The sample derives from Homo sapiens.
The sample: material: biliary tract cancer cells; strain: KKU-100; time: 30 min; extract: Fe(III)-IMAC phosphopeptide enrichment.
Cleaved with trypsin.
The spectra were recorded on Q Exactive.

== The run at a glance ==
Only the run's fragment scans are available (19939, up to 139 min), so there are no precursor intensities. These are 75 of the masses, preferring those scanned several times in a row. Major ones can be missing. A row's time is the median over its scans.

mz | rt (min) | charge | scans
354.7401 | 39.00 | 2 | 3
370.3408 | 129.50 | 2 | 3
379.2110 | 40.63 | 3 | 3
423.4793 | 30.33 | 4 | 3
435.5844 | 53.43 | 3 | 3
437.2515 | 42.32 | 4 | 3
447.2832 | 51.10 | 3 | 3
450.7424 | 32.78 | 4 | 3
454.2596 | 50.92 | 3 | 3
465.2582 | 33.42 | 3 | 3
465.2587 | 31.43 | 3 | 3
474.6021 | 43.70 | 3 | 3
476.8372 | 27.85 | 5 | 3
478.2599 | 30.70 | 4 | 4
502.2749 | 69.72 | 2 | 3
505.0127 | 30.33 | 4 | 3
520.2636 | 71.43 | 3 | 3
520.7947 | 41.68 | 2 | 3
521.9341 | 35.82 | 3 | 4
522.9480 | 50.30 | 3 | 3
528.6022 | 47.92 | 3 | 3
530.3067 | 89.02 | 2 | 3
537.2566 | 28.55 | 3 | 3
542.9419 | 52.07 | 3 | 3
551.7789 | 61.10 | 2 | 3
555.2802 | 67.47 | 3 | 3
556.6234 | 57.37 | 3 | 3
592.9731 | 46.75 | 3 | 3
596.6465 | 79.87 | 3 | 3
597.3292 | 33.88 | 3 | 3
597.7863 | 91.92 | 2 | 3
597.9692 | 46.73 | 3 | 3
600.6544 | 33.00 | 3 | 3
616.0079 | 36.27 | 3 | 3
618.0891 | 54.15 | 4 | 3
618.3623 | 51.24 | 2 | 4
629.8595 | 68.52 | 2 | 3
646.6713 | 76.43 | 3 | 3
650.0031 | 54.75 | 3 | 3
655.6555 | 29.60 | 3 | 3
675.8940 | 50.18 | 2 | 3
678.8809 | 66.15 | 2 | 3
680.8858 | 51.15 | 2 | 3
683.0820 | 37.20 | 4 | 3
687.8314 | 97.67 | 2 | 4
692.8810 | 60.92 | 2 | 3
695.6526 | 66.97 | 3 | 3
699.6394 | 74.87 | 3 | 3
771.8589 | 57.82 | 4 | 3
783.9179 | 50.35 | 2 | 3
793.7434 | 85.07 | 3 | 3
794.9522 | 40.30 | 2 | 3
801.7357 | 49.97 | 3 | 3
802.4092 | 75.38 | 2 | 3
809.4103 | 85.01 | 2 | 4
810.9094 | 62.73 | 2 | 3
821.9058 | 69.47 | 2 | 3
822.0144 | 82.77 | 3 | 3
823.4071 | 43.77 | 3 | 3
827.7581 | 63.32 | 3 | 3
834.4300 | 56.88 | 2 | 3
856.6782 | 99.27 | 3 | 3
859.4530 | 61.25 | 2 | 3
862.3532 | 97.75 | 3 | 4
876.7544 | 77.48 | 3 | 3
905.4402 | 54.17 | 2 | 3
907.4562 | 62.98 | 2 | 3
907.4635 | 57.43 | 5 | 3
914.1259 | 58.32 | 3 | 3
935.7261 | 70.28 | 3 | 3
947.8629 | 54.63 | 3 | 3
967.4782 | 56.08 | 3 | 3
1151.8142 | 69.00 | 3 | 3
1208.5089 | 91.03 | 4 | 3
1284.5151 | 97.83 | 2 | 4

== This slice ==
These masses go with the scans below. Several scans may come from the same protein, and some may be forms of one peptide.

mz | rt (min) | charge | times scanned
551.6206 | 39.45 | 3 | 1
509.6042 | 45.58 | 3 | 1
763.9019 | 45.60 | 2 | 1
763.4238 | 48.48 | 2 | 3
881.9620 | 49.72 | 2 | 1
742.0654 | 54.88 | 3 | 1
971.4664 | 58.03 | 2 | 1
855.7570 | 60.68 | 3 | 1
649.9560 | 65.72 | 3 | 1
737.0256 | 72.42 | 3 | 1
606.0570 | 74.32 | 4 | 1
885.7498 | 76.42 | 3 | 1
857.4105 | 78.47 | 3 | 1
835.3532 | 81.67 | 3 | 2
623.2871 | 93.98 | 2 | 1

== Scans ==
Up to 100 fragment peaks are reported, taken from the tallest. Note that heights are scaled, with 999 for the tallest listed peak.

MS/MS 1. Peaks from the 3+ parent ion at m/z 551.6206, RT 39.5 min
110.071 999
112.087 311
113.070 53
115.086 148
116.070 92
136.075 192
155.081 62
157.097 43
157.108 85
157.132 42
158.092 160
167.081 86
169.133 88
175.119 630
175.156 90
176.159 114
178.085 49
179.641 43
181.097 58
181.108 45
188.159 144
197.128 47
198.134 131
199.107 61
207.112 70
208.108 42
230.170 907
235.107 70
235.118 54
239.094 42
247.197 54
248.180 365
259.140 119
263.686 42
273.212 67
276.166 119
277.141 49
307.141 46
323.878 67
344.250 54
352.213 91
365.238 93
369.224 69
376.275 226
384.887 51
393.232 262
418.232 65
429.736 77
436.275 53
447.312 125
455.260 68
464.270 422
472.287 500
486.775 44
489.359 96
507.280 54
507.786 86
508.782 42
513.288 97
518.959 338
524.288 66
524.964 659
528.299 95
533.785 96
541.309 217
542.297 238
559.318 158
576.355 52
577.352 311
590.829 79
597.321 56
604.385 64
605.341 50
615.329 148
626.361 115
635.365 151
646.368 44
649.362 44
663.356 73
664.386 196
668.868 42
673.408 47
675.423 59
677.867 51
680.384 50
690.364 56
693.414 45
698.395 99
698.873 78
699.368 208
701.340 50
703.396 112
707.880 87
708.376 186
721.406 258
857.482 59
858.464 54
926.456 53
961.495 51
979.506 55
Proposed sequence: [TMT6plex]-YALSGHRS[Phospho]PVTR (confident, 99%)
From: Platelet-activating factor acetylhydrolase IB subunit beta (PAFAH1B1, P43034)
Fragment matches:
mz,ion
110.071,H immonium
112.087,R-NH3 immonium
136.075,Y immonium
157.108,y(1)-H2O
158.092,y(1)-NH3
169.133,PV-CO internal
175.119,y(1)
197.128,PV internal
230.170,tag ion
259.140,y(2)-NH3
276.166,y(2)
365.238,a(1)
393.232,b(1)
429.736,b(6)^2
436.275,a(2)
455.260,y(4)-NH3
464.270,b(2)
472.287,y(4)
507.786,b(7)^2
518.959,prec-H3PO4^3
541.309,y(5)-H3PO4
542.297,b(8)-H3PO4^2
577.352,b(3)
590.829,b(9)-H3PO4^2
646.368,b(4)-H2O
664.386,b(4)
693.414,a(5)
703.396,b(5)-H2O
721.406,b(5)
858.464,b(6)

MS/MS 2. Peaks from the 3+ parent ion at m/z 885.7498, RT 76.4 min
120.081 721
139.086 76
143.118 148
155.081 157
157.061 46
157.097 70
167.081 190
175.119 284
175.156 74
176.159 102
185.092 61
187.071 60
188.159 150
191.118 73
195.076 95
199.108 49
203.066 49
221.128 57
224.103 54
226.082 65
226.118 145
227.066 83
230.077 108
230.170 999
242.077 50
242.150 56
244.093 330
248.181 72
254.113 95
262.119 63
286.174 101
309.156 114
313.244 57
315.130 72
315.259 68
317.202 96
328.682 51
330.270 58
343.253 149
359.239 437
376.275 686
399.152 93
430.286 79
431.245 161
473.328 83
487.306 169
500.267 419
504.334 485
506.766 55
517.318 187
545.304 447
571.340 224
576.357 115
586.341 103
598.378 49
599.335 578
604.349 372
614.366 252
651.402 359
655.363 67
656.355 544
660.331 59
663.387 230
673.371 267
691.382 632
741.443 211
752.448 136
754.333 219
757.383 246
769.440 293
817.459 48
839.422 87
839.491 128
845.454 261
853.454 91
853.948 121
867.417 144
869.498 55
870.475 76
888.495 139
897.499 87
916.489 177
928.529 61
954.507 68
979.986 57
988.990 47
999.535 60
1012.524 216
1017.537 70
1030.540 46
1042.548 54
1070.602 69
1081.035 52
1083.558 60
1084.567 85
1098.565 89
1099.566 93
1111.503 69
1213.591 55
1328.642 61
Proposed sequence: [TMT6plex]-SNS[Phospho]VGIQDAFNDGSDSTFQK[TMT6plex] (confident, 99%)
From: AT-rich interactive domain-containing protein 1A (ARID1A, O14497)
Fragment matches:
mz,ion
120.081,F immonium
230.170,tag ion
315.130,QDA internal
317.202,b(1)
376.275,y(1)
431.245,b(2)
487.306,y(2)-NH3
500.267,b(3)-H3PO4
504.334,y(2)
599.335,b(4)-H3PO4
651.402,y(3)
656.355,b(5)-H3PO4
752.448,y(4)
754.333,b(5)
769.440,b(6)-H3PO4
839.422,a(6)
867.417,b(6)
897.499,b(7)-H3PO4
954.507,y(6)
1012.524,b(8)-H3PO4
1083.558,b(9)-H3PO4
1098.565,y(8)
1099.566,y(8) isotope
1213.591,y(9)

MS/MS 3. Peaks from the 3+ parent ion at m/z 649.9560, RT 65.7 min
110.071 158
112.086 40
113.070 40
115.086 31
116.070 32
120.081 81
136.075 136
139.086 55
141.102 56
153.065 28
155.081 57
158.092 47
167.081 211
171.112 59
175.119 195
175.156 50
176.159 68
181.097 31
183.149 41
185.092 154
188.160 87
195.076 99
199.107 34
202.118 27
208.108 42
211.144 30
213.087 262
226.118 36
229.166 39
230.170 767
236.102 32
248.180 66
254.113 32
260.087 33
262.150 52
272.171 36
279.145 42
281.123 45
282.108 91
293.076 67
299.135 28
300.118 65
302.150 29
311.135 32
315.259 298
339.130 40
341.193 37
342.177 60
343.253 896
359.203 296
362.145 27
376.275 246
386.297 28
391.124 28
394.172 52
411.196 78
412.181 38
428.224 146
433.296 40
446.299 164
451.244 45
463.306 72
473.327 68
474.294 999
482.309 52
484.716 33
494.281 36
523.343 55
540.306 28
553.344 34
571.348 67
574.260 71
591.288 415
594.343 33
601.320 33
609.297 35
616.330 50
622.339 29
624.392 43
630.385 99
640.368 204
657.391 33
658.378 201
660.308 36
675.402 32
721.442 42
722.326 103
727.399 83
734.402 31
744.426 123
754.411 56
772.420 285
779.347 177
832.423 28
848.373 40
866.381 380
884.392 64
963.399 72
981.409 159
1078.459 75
Proposed sequence: [TMT6plex]-LMPSNPDSGMYS[Phospho]PSR (confident, 99%)
From: AT-rich interactive domain-containing protein 1A (ARID1A, O14497)
Fragment matches:
mz,ion
112.086,R-NH3 immonium
136.075,Y immonium
158.092,y(1)-NH3
167.081,PS-H2O internal
175.119,y(1)
185.092,PS internal
213.087,PD internal
230.170,tag ion
260.087,DSG internal
262.150,y(2)
281.123,PSN-H2O internal
282.108,PDS-H2O internal
299.135,PSN internal
300.118,PDS internal
315.259,a(1)
341.193,y(3)-H2O
342.177,y(3)-NH3
343.253,b(1)
359.203,y(3)
391.124,DSGM internal
428.224,y(4)-H3PO4
446.299,a(2)
474.294,b(2)
571.348,b(3)
591.288,y(5)-H3PO4
630.385,a(4)
640.368,b(4)-H2O
658.378,b(4)
722.326,y(6)-H3PO4
744.426,a(5)
754.411,b(5)-H2O
772.420,b(5)
779.347,y(7)-H3PO4
866.381,y(8)-H3PO4
981.409,y(9)-H3PO4
1078.459,y(10)-H3PO4

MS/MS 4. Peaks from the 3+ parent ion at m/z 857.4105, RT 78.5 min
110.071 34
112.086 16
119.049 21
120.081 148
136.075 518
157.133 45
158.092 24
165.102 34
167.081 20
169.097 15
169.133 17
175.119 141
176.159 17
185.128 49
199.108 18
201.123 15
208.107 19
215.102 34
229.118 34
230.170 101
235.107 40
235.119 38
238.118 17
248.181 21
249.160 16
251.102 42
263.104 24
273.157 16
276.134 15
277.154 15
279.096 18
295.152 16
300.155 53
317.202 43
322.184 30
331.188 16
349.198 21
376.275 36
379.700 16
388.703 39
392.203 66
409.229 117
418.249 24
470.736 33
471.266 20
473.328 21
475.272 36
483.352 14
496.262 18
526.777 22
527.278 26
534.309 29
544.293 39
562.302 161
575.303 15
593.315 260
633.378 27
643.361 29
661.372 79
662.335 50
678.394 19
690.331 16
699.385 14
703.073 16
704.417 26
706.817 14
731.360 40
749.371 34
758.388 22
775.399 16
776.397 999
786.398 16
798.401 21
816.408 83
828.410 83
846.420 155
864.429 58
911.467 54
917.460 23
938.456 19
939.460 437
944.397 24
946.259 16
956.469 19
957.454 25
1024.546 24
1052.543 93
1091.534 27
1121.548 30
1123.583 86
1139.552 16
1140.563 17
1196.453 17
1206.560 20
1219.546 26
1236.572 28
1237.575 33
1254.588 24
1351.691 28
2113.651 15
Proposed sequence: [TMT6plex]-STGSVDYLALDFQPSS[Phospho]PSPHR (confident, 98%)
From: GRB2-associated-binding protein 2 (GAB2, Q9UQC2)
Fragment matches:
mz,ion
110.071,H immonium
112.086,R-NH3 immonium
120.081,F immonium
136.075,Y immonium
157.133,LA-CO internal
158.092,y(1)-NH3
175.119,y(1)
185.128,LA internal
201.123,LD-CO internal
215.102,VD internal
229.118,LD internal
230.170,tag ion
235.107,DF-CO internal
235.119,PH internal
249.160,YL-CO internal
251.102,DY-CO internal
263.104,DF internal
276.134,FQ internal
277.154,YL internal
279.096,DY internal
295.152,y(2)-NH3
300.155,ALD internal
317.202,b(1)
392.203,y(3)-NH3
409.229,y(3)
418.249,b(2)
475.272,b(3)
496.262,y(4)
534.309,a(4)
544.293,b(4)-H2O
562.302,b(4)
575.303,y(5)-H2O
593.315,y(5)
633.378,a(5)
643.361,b(5)-H2O
661.372,b(5)
662.335,y(6)-H3PO4
749.371,y(7)-H3PO4
758.388,b(6)-H2O
776.397,b(6)
846.420,y(8)-H3PO4
911.467,a(7)
939.460,b(7)
944.397,y(8)
1024.546,a(8)
1052.543,b(8)
1121.548,y(10)-H3PO4
1123.583,b(9)
1236.572,y(11)-H3PO4
1237.575,y(11)-H3PO4 isotope
1351.691,b(11)

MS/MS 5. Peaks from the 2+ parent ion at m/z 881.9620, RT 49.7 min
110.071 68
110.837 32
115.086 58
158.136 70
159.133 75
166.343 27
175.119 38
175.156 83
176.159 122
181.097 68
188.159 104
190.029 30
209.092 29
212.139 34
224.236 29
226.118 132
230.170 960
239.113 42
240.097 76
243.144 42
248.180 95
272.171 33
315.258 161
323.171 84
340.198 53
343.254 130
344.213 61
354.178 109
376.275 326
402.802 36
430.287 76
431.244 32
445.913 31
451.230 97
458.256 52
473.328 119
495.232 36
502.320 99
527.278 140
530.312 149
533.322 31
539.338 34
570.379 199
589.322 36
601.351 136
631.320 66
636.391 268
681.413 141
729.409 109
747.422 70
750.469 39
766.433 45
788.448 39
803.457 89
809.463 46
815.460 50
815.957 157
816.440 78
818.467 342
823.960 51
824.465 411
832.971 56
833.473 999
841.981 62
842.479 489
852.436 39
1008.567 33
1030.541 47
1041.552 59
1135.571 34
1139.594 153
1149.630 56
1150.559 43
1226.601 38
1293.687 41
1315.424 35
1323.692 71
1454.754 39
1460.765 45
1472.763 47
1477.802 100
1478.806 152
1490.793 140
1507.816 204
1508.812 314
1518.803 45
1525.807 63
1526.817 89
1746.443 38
Proposed sequence: [TMT6plex]-LSS[Phospho]SASREPYK[TMT6plex] (likely, 65%) / [TMT6plex]-LSSS[Phospho]ASREPYK[TMT6plex] (unlikely, 20%)
From: YTH domain-containing protein 1 (YTHDC1, Q96MU7)
Fragment matches, assuming the first:
mz,ion
230.170,tag ion
315.258,a(1)
343.254,b(1)
376.275,y(1)
430.287,b(2)
539.338,y(2)
636.391,y(3)
747.422,y(4)-H2O
832.971,prec-H3PO4^2
1008.567,y(6)

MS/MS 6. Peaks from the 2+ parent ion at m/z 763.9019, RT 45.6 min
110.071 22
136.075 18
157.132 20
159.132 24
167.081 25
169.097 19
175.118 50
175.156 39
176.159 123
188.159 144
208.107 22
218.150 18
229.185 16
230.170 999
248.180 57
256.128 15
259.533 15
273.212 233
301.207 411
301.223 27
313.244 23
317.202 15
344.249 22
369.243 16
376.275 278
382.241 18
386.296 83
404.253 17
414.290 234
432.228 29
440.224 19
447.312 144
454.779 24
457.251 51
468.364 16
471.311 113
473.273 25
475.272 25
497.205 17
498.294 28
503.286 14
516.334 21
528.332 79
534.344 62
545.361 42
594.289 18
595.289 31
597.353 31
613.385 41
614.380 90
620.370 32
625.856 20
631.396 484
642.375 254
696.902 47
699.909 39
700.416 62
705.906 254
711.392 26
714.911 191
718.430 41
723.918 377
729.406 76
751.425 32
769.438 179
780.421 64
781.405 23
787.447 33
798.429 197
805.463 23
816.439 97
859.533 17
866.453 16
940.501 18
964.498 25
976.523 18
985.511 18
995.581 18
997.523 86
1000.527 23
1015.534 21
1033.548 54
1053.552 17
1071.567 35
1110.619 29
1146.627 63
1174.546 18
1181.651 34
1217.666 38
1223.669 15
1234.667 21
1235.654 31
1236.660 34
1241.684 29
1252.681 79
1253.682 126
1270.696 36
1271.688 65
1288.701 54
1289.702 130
Proposed sequence: [TMT6plex]-ALGGNSS[Phospho]PSAK[TMT6plex] (probable, 90%) / [TMT6plex]-ALGGNS[Phospho]SPSAK[TMT6plex] (unlikely, 5%)
From: Large ribosomal subunit protein P2 (RPLP2, P05387)
Fragment matches, assuming the first:
mz,ion
230.170,tag ion
256.128,PSA internal
273.212,a(1)
301.207,b(1)
376.275,y(1)
386.296,a(2)
414.290,b(2)
447.312,y(2)
471.311,b(3)
516.334,y(3)-H2O
528.332,b(4)
534.344,y(3)
613.385,y(4)-H2O
614.380,a(5)
631.396,y(4)
642.375,b(5)
700.416,y(5)-H3PO4
711.392,b(6)-H2O
714.911,prec-H3PO4^2
729.406,b(6)
787.447,y(6)-H3PO4
798.429,b(7)-H3PO4
1015.534,y(9)-H3PO4
1053.552,b(10)-H3PO4

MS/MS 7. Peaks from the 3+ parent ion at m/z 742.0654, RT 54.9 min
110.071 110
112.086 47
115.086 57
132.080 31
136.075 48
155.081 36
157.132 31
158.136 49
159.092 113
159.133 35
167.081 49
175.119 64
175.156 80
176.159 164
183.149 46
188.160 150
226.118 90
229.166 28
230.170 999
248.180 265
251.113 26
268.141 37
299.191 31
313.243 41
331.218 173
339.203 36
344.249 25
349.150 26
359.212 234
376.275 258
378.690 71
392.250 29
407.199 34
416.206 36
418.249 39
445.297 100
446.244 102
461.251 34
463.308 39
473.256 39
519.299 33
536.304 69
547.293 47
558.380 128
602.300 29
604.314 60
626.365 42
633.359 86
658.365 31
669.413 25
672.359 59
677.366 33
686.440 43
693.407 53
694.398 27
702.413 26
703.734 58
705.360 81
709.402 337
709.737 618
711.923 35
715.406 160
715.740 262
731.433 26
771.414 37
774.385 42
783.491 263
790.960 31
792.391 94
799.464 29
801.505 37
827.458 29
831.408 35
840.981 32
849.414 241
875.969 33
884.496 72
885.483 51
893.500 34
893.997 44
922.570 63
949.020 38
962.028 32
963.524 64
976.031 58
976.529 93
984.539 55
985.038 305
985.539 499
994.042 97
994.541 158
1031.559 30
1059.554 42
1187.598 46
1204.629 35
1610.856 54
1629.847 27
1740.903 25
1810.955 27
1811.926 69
Proposed sequence: [TMT6plex]-ESTGTSGPLQRPQLS[Phospho]K[TMT6plex] (confident, 99%)
From: Non-homologous end-joining factor 1 (NHEJ1, Q9H9Q4)
Fragment matches:
mz,ion
112.086,R-NH3 immonium
230.170,tag ion
331.218,a(1)
339.203,PLQ internal
359.212,b(1)
376.275,y(1)
392.250,y(5)-H3PO4^2
418.249,a(2)
445.297,y(2)-H3PO4
446.244,b(2)
519.299,a(3)
547.293,b(3)
558.380,y(3)-H3PO4
604.314,b(4)
672.359,b(11)^2
677.366,a(5)
686.440,y(4)-H3PO4
705.360,b(5)
709.402,prec-H3PO4^3
709.737,prec-H3PO4^3 isotope
774.385,b(6)-H2O
783.491,y(5)-H3PO4
792.391,b(6)
831.408,b(7)-H2O
840.981,y(14)-H3PO4^2
849.414,b(7)
875.969,b(15)-H3PO4^2
884.496,y(15)-H3PO4^2
1031.559,a(9)
1059.554,b(9)

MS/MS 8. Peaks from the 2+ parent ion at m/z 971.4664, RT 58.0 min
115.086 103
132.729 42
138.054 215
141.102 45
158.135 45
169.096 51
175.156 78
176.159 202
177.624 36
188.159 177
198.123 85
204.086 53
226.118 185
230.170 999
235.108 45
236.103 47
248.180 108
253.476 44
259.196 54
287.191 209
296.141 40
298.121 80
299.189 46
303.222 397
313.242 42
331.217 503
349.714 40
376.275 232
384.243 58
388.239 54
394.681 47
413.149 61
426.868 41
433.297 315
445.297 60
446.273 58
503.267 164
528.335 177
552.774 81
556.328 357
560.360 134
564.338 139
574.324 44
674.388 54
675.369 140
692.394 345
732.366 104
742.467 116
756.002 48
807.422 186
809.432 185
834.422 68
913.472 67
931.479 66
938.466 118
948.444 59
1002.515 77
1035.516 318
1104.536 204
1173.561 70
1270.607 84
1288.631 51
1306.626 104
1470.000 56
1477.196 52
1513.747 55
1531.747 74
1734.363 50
Proposed sequence: [TMT6plex]-TPQPSS[Phospho]PMDQMGK[TMT6plex] (probable, 95%)
From: AT-rich interactive domain-containing protein 1A (ARID1A, O14497)
Fragment matches:
mz,ion
198.123,PQ-CO internal
226.118,PQ internal
230.170,tag ion
303.222,a(1)
331.217,b(1)
376.275,y(1)
433.297,y(2)
528.335,a(3)
552.774,y(8)-H3PO4^2
556.328,b(3)
564.338,y(3)
674.388,y(4)-H2O
675.369,y(4)-NH3
692.394,y(4)
807.422,y(5)
809.432,b(6)-H3PO4
938.466,y(6)
1035.516,y(7)
1104.536,y(8)-H3PO4
1288.631,y(10)-H3PO4

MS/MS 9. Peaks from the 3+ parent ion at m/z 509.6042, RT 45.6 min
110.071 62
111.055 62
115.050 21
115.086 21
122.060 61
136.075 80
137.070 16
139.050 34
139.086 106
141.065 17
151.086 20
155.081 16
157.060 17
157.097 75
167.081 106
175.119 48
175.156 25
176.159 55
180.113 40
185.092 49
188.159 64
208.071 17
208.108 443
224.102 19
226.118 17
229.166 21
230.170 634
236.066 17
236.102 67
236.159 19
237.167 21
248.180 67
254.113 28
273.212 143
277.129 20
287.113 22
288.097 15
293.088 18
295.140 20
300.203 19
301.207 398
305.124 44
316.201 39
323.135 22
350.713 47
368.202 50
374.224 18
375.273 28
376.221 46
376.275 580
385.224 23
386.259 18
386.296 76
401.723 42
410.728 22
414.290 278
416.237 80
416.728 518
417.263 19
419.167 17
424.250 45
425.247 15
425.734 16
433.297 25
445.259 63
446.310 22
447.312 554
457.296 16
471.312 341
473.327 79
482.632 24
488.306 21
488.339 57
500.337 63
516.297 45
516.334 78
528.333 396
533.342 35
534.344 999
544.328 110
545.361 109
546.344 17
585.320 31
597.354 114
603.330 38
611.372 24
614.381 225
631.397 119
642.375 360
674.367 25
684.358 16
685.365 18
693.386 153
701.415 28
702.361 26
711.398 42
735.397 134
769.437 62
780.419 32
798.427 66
Same neutral mass as scan 6, at another charge and at about the same time. Shared peaks include scan 6's b(2), b(3), b(4), b(5), y(1), y(2), y(3) and y(4).
Proposed sequence: [TMT6plex]-ALGGNSS[Phospho]PSAK[TMT6plex] (probable, 90%) / [TMT6plex]-ALGGNS[Phospho]SPSAK[TMT6plex] (unlikely, 5%)
From: Large ribosomal subunit protein P2 (RPLP2, P05387)
Fragment matches, assuming the first:
mz,ion
115.050,GG internal
157.097,PS-CO internal
167.081,PS-H2O internal
185.092,PS internal
230.170,tag ion
273.212,a(1)
301.207,b(1)
316.201,y(4)^2
350.713,y(5)-H3PO4^2
376.275,y(1)
386.296,a(2)
414.290,b(2)
447.312,y(2)
471.312,b(3)
500.337,a(4)
516.334,y(3)-H2O
528.333,b(4)
534.344,y(3)
614.381,a(5)
631.397,y(4)
642.375,b(5)
711.398,b(6)-H2O
798.427,b(7)-H3PO4

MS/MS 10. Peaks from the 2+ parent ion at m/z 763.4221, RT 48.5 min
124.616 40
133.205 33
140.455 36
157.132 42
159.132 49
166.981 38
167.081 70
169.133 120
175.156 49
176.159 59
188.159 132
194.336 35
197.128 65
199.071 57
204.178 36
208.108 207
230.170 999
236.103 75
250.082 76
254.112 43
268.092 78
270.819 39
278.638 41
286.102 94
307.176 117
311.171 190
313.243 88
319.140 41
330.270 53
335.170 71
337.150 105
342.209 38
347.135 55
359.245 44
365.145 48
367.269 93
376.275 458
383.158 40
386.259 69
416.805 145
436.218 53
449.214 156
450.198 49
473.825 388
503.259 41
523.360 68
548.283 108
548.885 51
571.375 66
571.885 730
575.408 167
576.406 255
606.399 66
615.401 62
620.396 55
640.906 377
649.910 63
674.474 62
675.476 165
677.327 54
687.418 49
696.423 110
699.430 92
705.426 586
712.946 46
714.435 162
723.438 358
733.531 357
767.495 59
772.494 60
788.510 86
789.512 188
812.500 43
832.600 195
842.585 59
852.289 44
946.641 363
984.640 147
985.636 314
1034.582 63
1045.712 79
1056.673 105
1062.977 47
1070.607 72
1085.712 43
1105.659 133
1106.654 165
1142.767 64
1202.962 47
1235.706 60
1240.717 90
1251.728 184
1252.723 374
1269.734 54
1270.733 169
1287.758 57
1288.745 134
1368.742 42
Proposed sequence: [Acetyl]-SSS[Phospho]PVNVK[TMT6plex]K[TMT6plex] (possible, 60%) / [Acetyl]-SS[Phospho]SPVNVK[TMT6plex]K[TMT6plex] (unlikely, 35%)
From: Heterogeneous nuclear ribonucleoprotein U (HNRNPU, Q00839)
Fragment matches, assuming the first:
mz,ion
199.071,b(2)-H2O
230.170,tag ion
286.102,b(3)-H3PO4
311.171,PVN internal
359.245,y(1)-NH3
376.275,y(1)
383.158,b(4)-H3PO4
473.825,y(4)^2
523.360,y(5)^2
571.375,NVK[TMT6plex] internal
571.885,y(6)^2
606.399,y(7)-H3PO4^2
649.910,y(8)-H3PO4^2
714.435,prec-H3PO4^2
733.531,y(2)
767.495,PVNVK[TMT6plex] internal
832.600,y(3)
946.641,y(4)
1045.712,y(5)
1142.767,y(6)

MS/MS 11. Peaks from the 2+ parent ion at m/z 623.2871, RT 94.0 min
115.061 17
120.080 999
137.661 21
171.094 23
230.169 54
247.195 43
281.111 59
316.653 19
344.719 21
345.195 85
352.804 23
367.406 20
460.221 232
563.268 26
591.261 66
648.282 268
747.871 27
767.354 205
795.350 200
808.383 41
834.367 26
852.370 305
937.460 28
Proposed sequence: [TMT6plex]-DDMGFGLFD (confident, 99%)
From: Large ribosomal subunit protein P2 (RPLP2, P05387) (or a close relative)
Fragment matches:
mz,ion
120.080,F immonium
230.169,tag ion
281.111,y(2)
345.195,b(1)
460.221,b(2)
563.268,a(3)
591.261,b(3)
648.282,b(4)
767.354,a(5)
795.350,b(5)
834.367,b(6)-H2O
852.370,b(6)

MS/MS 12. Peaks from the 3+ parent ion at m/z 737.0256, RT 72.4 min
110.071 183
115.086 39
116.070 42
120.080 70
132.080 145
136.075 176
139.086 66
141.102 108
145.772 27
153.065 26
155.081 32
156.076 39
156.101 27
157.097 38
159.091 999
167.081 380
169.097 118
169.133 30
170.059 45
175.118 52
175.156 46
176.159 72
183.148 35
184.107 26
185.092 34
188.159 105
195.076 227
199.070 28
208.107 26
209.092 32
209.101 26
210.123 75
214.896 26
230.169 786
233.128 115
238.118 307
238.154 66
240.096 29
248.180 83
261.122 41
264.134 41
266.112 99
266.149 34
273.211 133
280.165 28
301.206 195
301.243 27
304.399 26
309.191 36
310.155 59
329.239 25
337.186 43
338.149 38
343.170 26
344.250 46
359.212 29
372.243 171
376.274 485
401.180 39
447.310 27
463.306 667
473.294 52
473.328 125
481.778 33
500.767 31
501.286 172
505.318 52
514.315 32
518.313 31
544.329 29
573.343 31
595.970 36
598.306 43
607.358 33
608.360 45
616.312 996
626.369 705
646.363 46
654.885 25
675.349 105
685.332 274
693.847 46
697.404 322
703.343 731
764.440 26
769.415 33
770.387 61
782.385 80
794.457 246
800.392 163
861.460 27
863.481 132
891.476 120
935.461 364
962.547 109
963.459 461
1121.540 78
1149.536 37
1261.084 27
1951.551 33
Proposed sequence: [TMT6plex]-AAEDSPYWVS[Phospho]PAYSK[TMT6plex] (confident, 99%)
From: WD repeat-containing protein 70 (WDR70, Q9NW82)
Fragment matches:
mz,ion
136.075,Y immonium
141.102,PA-CO internal
157.097,SP-CO internal
159.091,W immonium
167.081,SP-H2O internal
169.097,PA internal
185.092,SP internal
230.169,tag ion
233.128,PY-CO internal
261.122,PY internal
273.211,a(1)
301.206,b(1)
344.250,a(2)
372.243,b(2)
376.274,y(1)
463.306,y(2)
473.294,a(3)
481.778,y(7)-H3PO4^2
501.286,b(3)
598.306,b(4)-H2O
608.360,y(3)-H2O
616.312,b(4)
626.369,y(3)
675.349,a(5)
685.332,b(5)-H2O
697.404,y(4)
703.343,b(5)
782.385,b(6)-H2O
794.457,y(5)
800.392,b(6)
863.481,y(6)-H3PO4
935.461,a(7)
962.547,y(7)-H3PO4
963.459,b(7)
1121.540,a(8)
1149.536,b(8)

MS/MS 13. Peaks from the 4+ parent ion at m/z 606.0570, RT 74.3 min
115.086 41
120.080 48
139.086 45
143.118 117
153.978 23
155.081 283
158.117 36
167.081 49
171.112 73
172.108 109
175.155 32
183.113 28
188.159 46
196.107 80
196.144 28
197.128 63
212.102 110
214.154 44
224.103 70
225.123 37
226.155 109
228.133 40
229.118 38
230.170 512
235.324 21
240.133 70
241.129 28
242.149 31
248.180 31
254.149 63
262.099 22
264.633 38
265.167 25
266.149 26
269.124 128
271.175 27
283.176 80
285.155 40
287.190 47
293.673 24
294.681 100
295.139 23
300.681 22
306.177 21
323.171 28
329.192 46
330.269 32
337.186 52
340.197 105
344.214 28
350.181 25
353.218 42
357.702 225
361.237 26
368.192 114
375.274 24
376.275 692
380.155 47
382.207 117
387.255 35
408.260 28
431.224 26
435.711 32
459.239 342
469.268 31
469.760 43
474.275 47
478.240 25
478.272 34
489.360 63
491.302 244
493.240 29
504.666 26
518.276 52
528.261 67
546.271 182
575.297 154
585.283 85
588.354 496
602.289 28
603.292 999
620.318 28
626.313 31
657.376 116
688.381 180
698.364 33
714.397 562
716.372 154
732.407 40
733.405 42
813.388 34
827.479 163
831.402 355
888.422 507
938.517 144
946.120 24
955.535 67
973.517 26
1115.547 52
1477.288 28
Proposed sequence: [TMT6plex]-GGDSGLDGLGGPGVQLGS[Phospho]PDK[TMT6plex] (confident, 99%)
From: Pygopus homolog 1 (PYGO1, Q9Y3Y4)
Fragment matches:
mz,ion
143.118,GL-CO internal
155.081,GP internal
171.112,GL internal
212.102,GGP internal
214.154,QL-CO internal
228.133,VQ internal
229.118,LD internal
230.170,tag ion
242.149,QL internal
254.149,PGV internal
269.124,GGPG internal
285.155,GVQ internal
287.190,b(1)
294.681,y(3)^2
329.192,y(4)-H3PO4^2
344.214,b(2)
357.702,y(5)-H3PO4^2
376.275,y(1)
382.207,PGVQ internal
459.239,b(3)
474.275,y(2)-NH3
478.272,y(7)-H3PO4^2
491.302,y(2)
518.276,a(4)
528.261,b(4)-H2O
546.271,b(4)
575.297,a(5)
585.283,b(5)-H2O
588.354,y(3)
603.292,b(5)
657.376,y(4)-H3PO4
688.381,a(6)
698.364,b(6)-H2O
714.397,y(5)-H3PO4
716.372,b(6)
813.388,b(7)-H2O
827.479,y(6)-H3PO4
831.402,b(7)
888.422,b(8)
955.535,y(7)-H3PO4
1115.547,b(11)

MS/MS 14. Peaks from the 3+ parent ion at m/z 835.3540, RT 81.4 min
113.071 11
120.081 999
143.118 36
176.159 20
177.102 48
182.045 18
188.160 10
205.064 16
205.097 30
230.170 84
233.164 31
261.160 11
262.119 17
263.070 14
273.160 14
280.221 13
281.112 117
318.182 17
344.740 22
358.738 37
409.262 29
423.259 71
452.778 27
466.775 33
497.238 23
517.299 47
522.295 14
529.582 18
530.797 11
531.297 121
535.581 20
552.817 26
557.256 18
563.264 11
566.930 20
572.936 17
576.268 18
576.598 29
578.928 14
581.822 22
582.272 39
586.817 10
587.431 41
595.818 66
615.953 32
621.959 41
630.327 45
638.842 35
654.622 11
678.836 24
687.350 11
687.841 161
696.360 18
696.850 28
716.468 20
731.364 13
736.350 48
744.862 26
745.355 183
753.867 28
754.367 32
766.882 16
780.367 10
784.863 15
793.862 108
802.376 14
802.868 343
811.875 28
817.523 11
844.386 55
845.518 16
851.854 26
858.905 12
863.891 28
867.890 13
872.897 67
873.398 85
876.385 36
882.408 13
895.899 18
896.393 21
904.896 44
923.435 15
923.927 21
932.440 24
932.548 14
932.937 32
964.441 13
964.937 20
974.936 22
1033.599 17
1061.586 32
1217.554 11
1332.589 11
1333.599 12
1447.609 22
Proposed sequence: [TMT6plex]-K[TMT6plex]EESEES[Phospho]DDDM[Oxidation]GFGLFD (confident, 99%)
From: Large ribosomal subunit protein P2 (RPLP2, P05387) (or a close relative)
Fragment matches:
mz,ion
120.081,F immonium
177.102,GF-CO internal
205.064,M[Oxidation]G internal
205.097,GF internal
230.170,tag ion
233.164,LF-CO internal
261.160,LF internal
262.119,GFG internal
263.070,DM[Oxidation] internal
281.112,y(2)
318.182,FGL internal
358.738,b(2)^2
423.259,b(3)^2
466.775,b(4)^2
522.295,b(5)-H2O^2
531.297,b(5)^2
586.817,b(6)-H2O^2
587.431,b(1)
595.818,b(6)^2
630.327,b(7)-H3PO4^2
687.841,b(8)-H3PO4^2
716.468,b(2)
745.355,b(9)-H3PO4^2
802.868,b(10)-H3PO4^2
817.523,a(3)
845.518,b(3)
851.854,b(10)^2
876.385,b(11)-H3PO4^2
904.896,b(12)-H3PO4^2
932.548,b(4)
1061.586,b(5)

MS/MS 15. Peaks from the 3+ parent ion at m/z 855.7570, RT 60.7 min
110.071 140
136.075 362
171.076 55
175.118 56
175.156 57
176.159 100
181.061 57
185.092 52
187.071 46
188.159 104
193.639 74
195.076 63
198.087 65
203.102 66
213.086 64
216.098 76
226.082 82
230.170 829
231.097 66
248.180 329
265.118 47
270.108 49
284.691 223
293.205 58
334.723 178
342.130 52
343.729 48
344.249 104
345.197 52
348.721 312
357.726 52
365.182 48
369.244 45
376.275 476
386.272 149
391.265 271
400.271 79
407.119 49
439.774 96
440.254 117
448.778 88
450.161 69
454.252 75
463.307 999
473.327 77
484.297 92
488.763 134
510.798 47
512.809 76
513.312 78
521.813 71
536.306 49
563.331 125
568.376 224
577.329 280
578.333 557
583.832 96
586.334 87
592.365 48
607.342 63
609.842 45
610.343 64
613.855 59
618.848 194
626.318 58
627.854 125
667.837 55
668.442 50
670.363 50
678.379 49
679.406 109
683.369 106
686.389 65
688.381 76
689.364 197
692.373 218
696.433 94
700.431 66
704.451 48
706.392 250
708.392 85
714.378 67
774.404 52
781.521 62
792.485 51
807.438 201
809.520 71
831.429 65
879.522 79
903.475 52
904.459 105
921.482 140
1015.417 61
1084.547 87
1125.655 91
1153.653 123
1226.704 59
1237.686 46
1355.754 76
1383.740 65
Proposed sequence: [TMT6plex]-RLS[Phospho]QISAGETEYNTQDSK[TMT6plex] (confident, 99%)
From: Neurobeachin-like protein 1 (NBEAL1, Q6ZS30)
Fragment matches:
mz,ion
136.075,Y immonium
187.071,GE internal
193.639,b(1)^2
198.087,NT-H2O internal
203.102,ET-CO internal
213.086,ET-H2O internal
216.098,NT internal
230.170,tag ion
231.097,ET internal
284.691,b(3)-H3PO4^2
348.721,b(4)-H3PO4^2
376.275,y(1)
386.272,b(1)
448.778,b(6)-H3PO4^2
454.252,b(5)^2
463.307,y(2)
484.297,b(7)-H3PO4^2
488.763,b(6)-H2O^2
512.809,b(8)-H3PO4^2
513.312,b(8)-H3PO4^2 isotope
568.376,b(3)-H3PO4
577.329,b(9)-H3PO4^2
578.333,y(3)
626.318,b(9)^2
627.854,b(10)-H3PO4^2
667.837,b(10)-H2O^2
688.381,y(4)-H2O
689.364,y(4)-NH3
692.373,b(11)-H3PO4^2
696.433,b(4)-H3PO4
706.392,y(4)
807.438,y(5)
809.520,b(5)-H3PO4
903.475,y(6)-H2O
904.459,y(6)-NH3
921.482,y(6)
1084.547,y(7)
1153.653,b(9)-H3PO4
1383.740,b(11)-H3PO4

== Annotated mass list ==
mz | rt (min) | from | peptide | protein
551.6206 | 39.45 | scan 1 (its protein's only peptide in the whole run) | [TMT6plex]-YALSGHRS[Phospho]PVTR | PAFAH1B1 (rests on one peptide)
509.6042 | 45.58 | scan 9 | [TMT6plex]-ALGGNSS[Phospho]PSAK[TMT6plex] (site uncertain) | RPLP2
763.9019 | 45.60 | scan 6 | [TMT6plex]-ALGGNSS[Phospho]PSAK[TMT6plex] (site uncertain) | RPLP2
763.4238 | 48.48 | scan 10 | [Acetyl]-SSS[Phospho]PVNVK[TMT6plex]K[TMT6plex] (site uncertain) | HNRNPU
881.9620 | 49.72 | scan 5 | [TMT6plex]-LSS[Phospho]SASREPYK[TMT6plex] (site uncertain) | YTHDC1
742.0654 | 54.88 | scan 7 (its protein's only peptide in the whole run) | [TMT6plex]-ESTGTSGPLQRPQLS[Phospho]K[TMT6plex] | NHEJ1 (rests on one peptide)
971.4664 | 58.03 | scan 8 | [TMT6plex]-TPQPSS[Phospho]PMDQMGK[TMT6plex] | ARID1A
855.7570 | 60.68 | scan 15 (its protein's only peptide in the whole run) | [TMT6plex]-RLS[Phospho]QISAGETEYNTQDSK[TMT6plex] | NBEAL1 (rests on one peptide)
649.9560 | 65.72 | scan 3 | [TMT6plex]-LMPSNPDSGMYS[Phospho]PSR | ARID1A
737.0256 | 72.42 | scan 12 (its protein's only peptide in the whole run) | [TMT6plex]-AAEDSPYWVS[Phospho]PAYSK[TMT6plex] | WDR70 (rests on one peptide)
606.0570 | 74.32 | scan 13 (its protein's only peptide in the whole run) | [TMT6plex]-GGDSGLDGLGGPGVQLGS[Phospho]PDK[TMT6plex] | PYGO1 (rests on one peptide)
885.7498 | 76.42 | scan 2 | [TMT6plex]-SNS[Phospho]VGIQDAFNDGSDSTFQK[TMT6plex] | ARID1A
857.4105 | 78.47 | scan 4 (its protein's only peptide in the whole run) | [TMT6plex]-STGSVDYLALDFQPSS[Phospho]PSPHR | GAB2 (rests on one peptide)
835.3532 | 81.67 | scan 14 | [TMT6plex]-K[TMT6plex]EESEES[Phospho]DDDM[Oxidation]GFGLFD | RPLP2 (or a close relative)
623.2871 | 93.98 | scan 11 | [TMT6plex]-DDMGFGLFD | RPLP2 (or a close relative)

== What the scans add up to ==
- Scans 2, 3 and 8: 3 peptides of AT-rich interactive domain-containing protein 1A (ARID1A, O14497). These scans cover residues 377-389, 1182-1201 and 1309-1323 of its 2285 residues.
- Scans 6, 9, 11 and 14: 3 peptides of Large ribosomal subunit protein P2 (RPLP2, P05387). These scans cover residues 11-21 and 99-115 of its 115 residues. 2 of the peptides could also come from a close relative.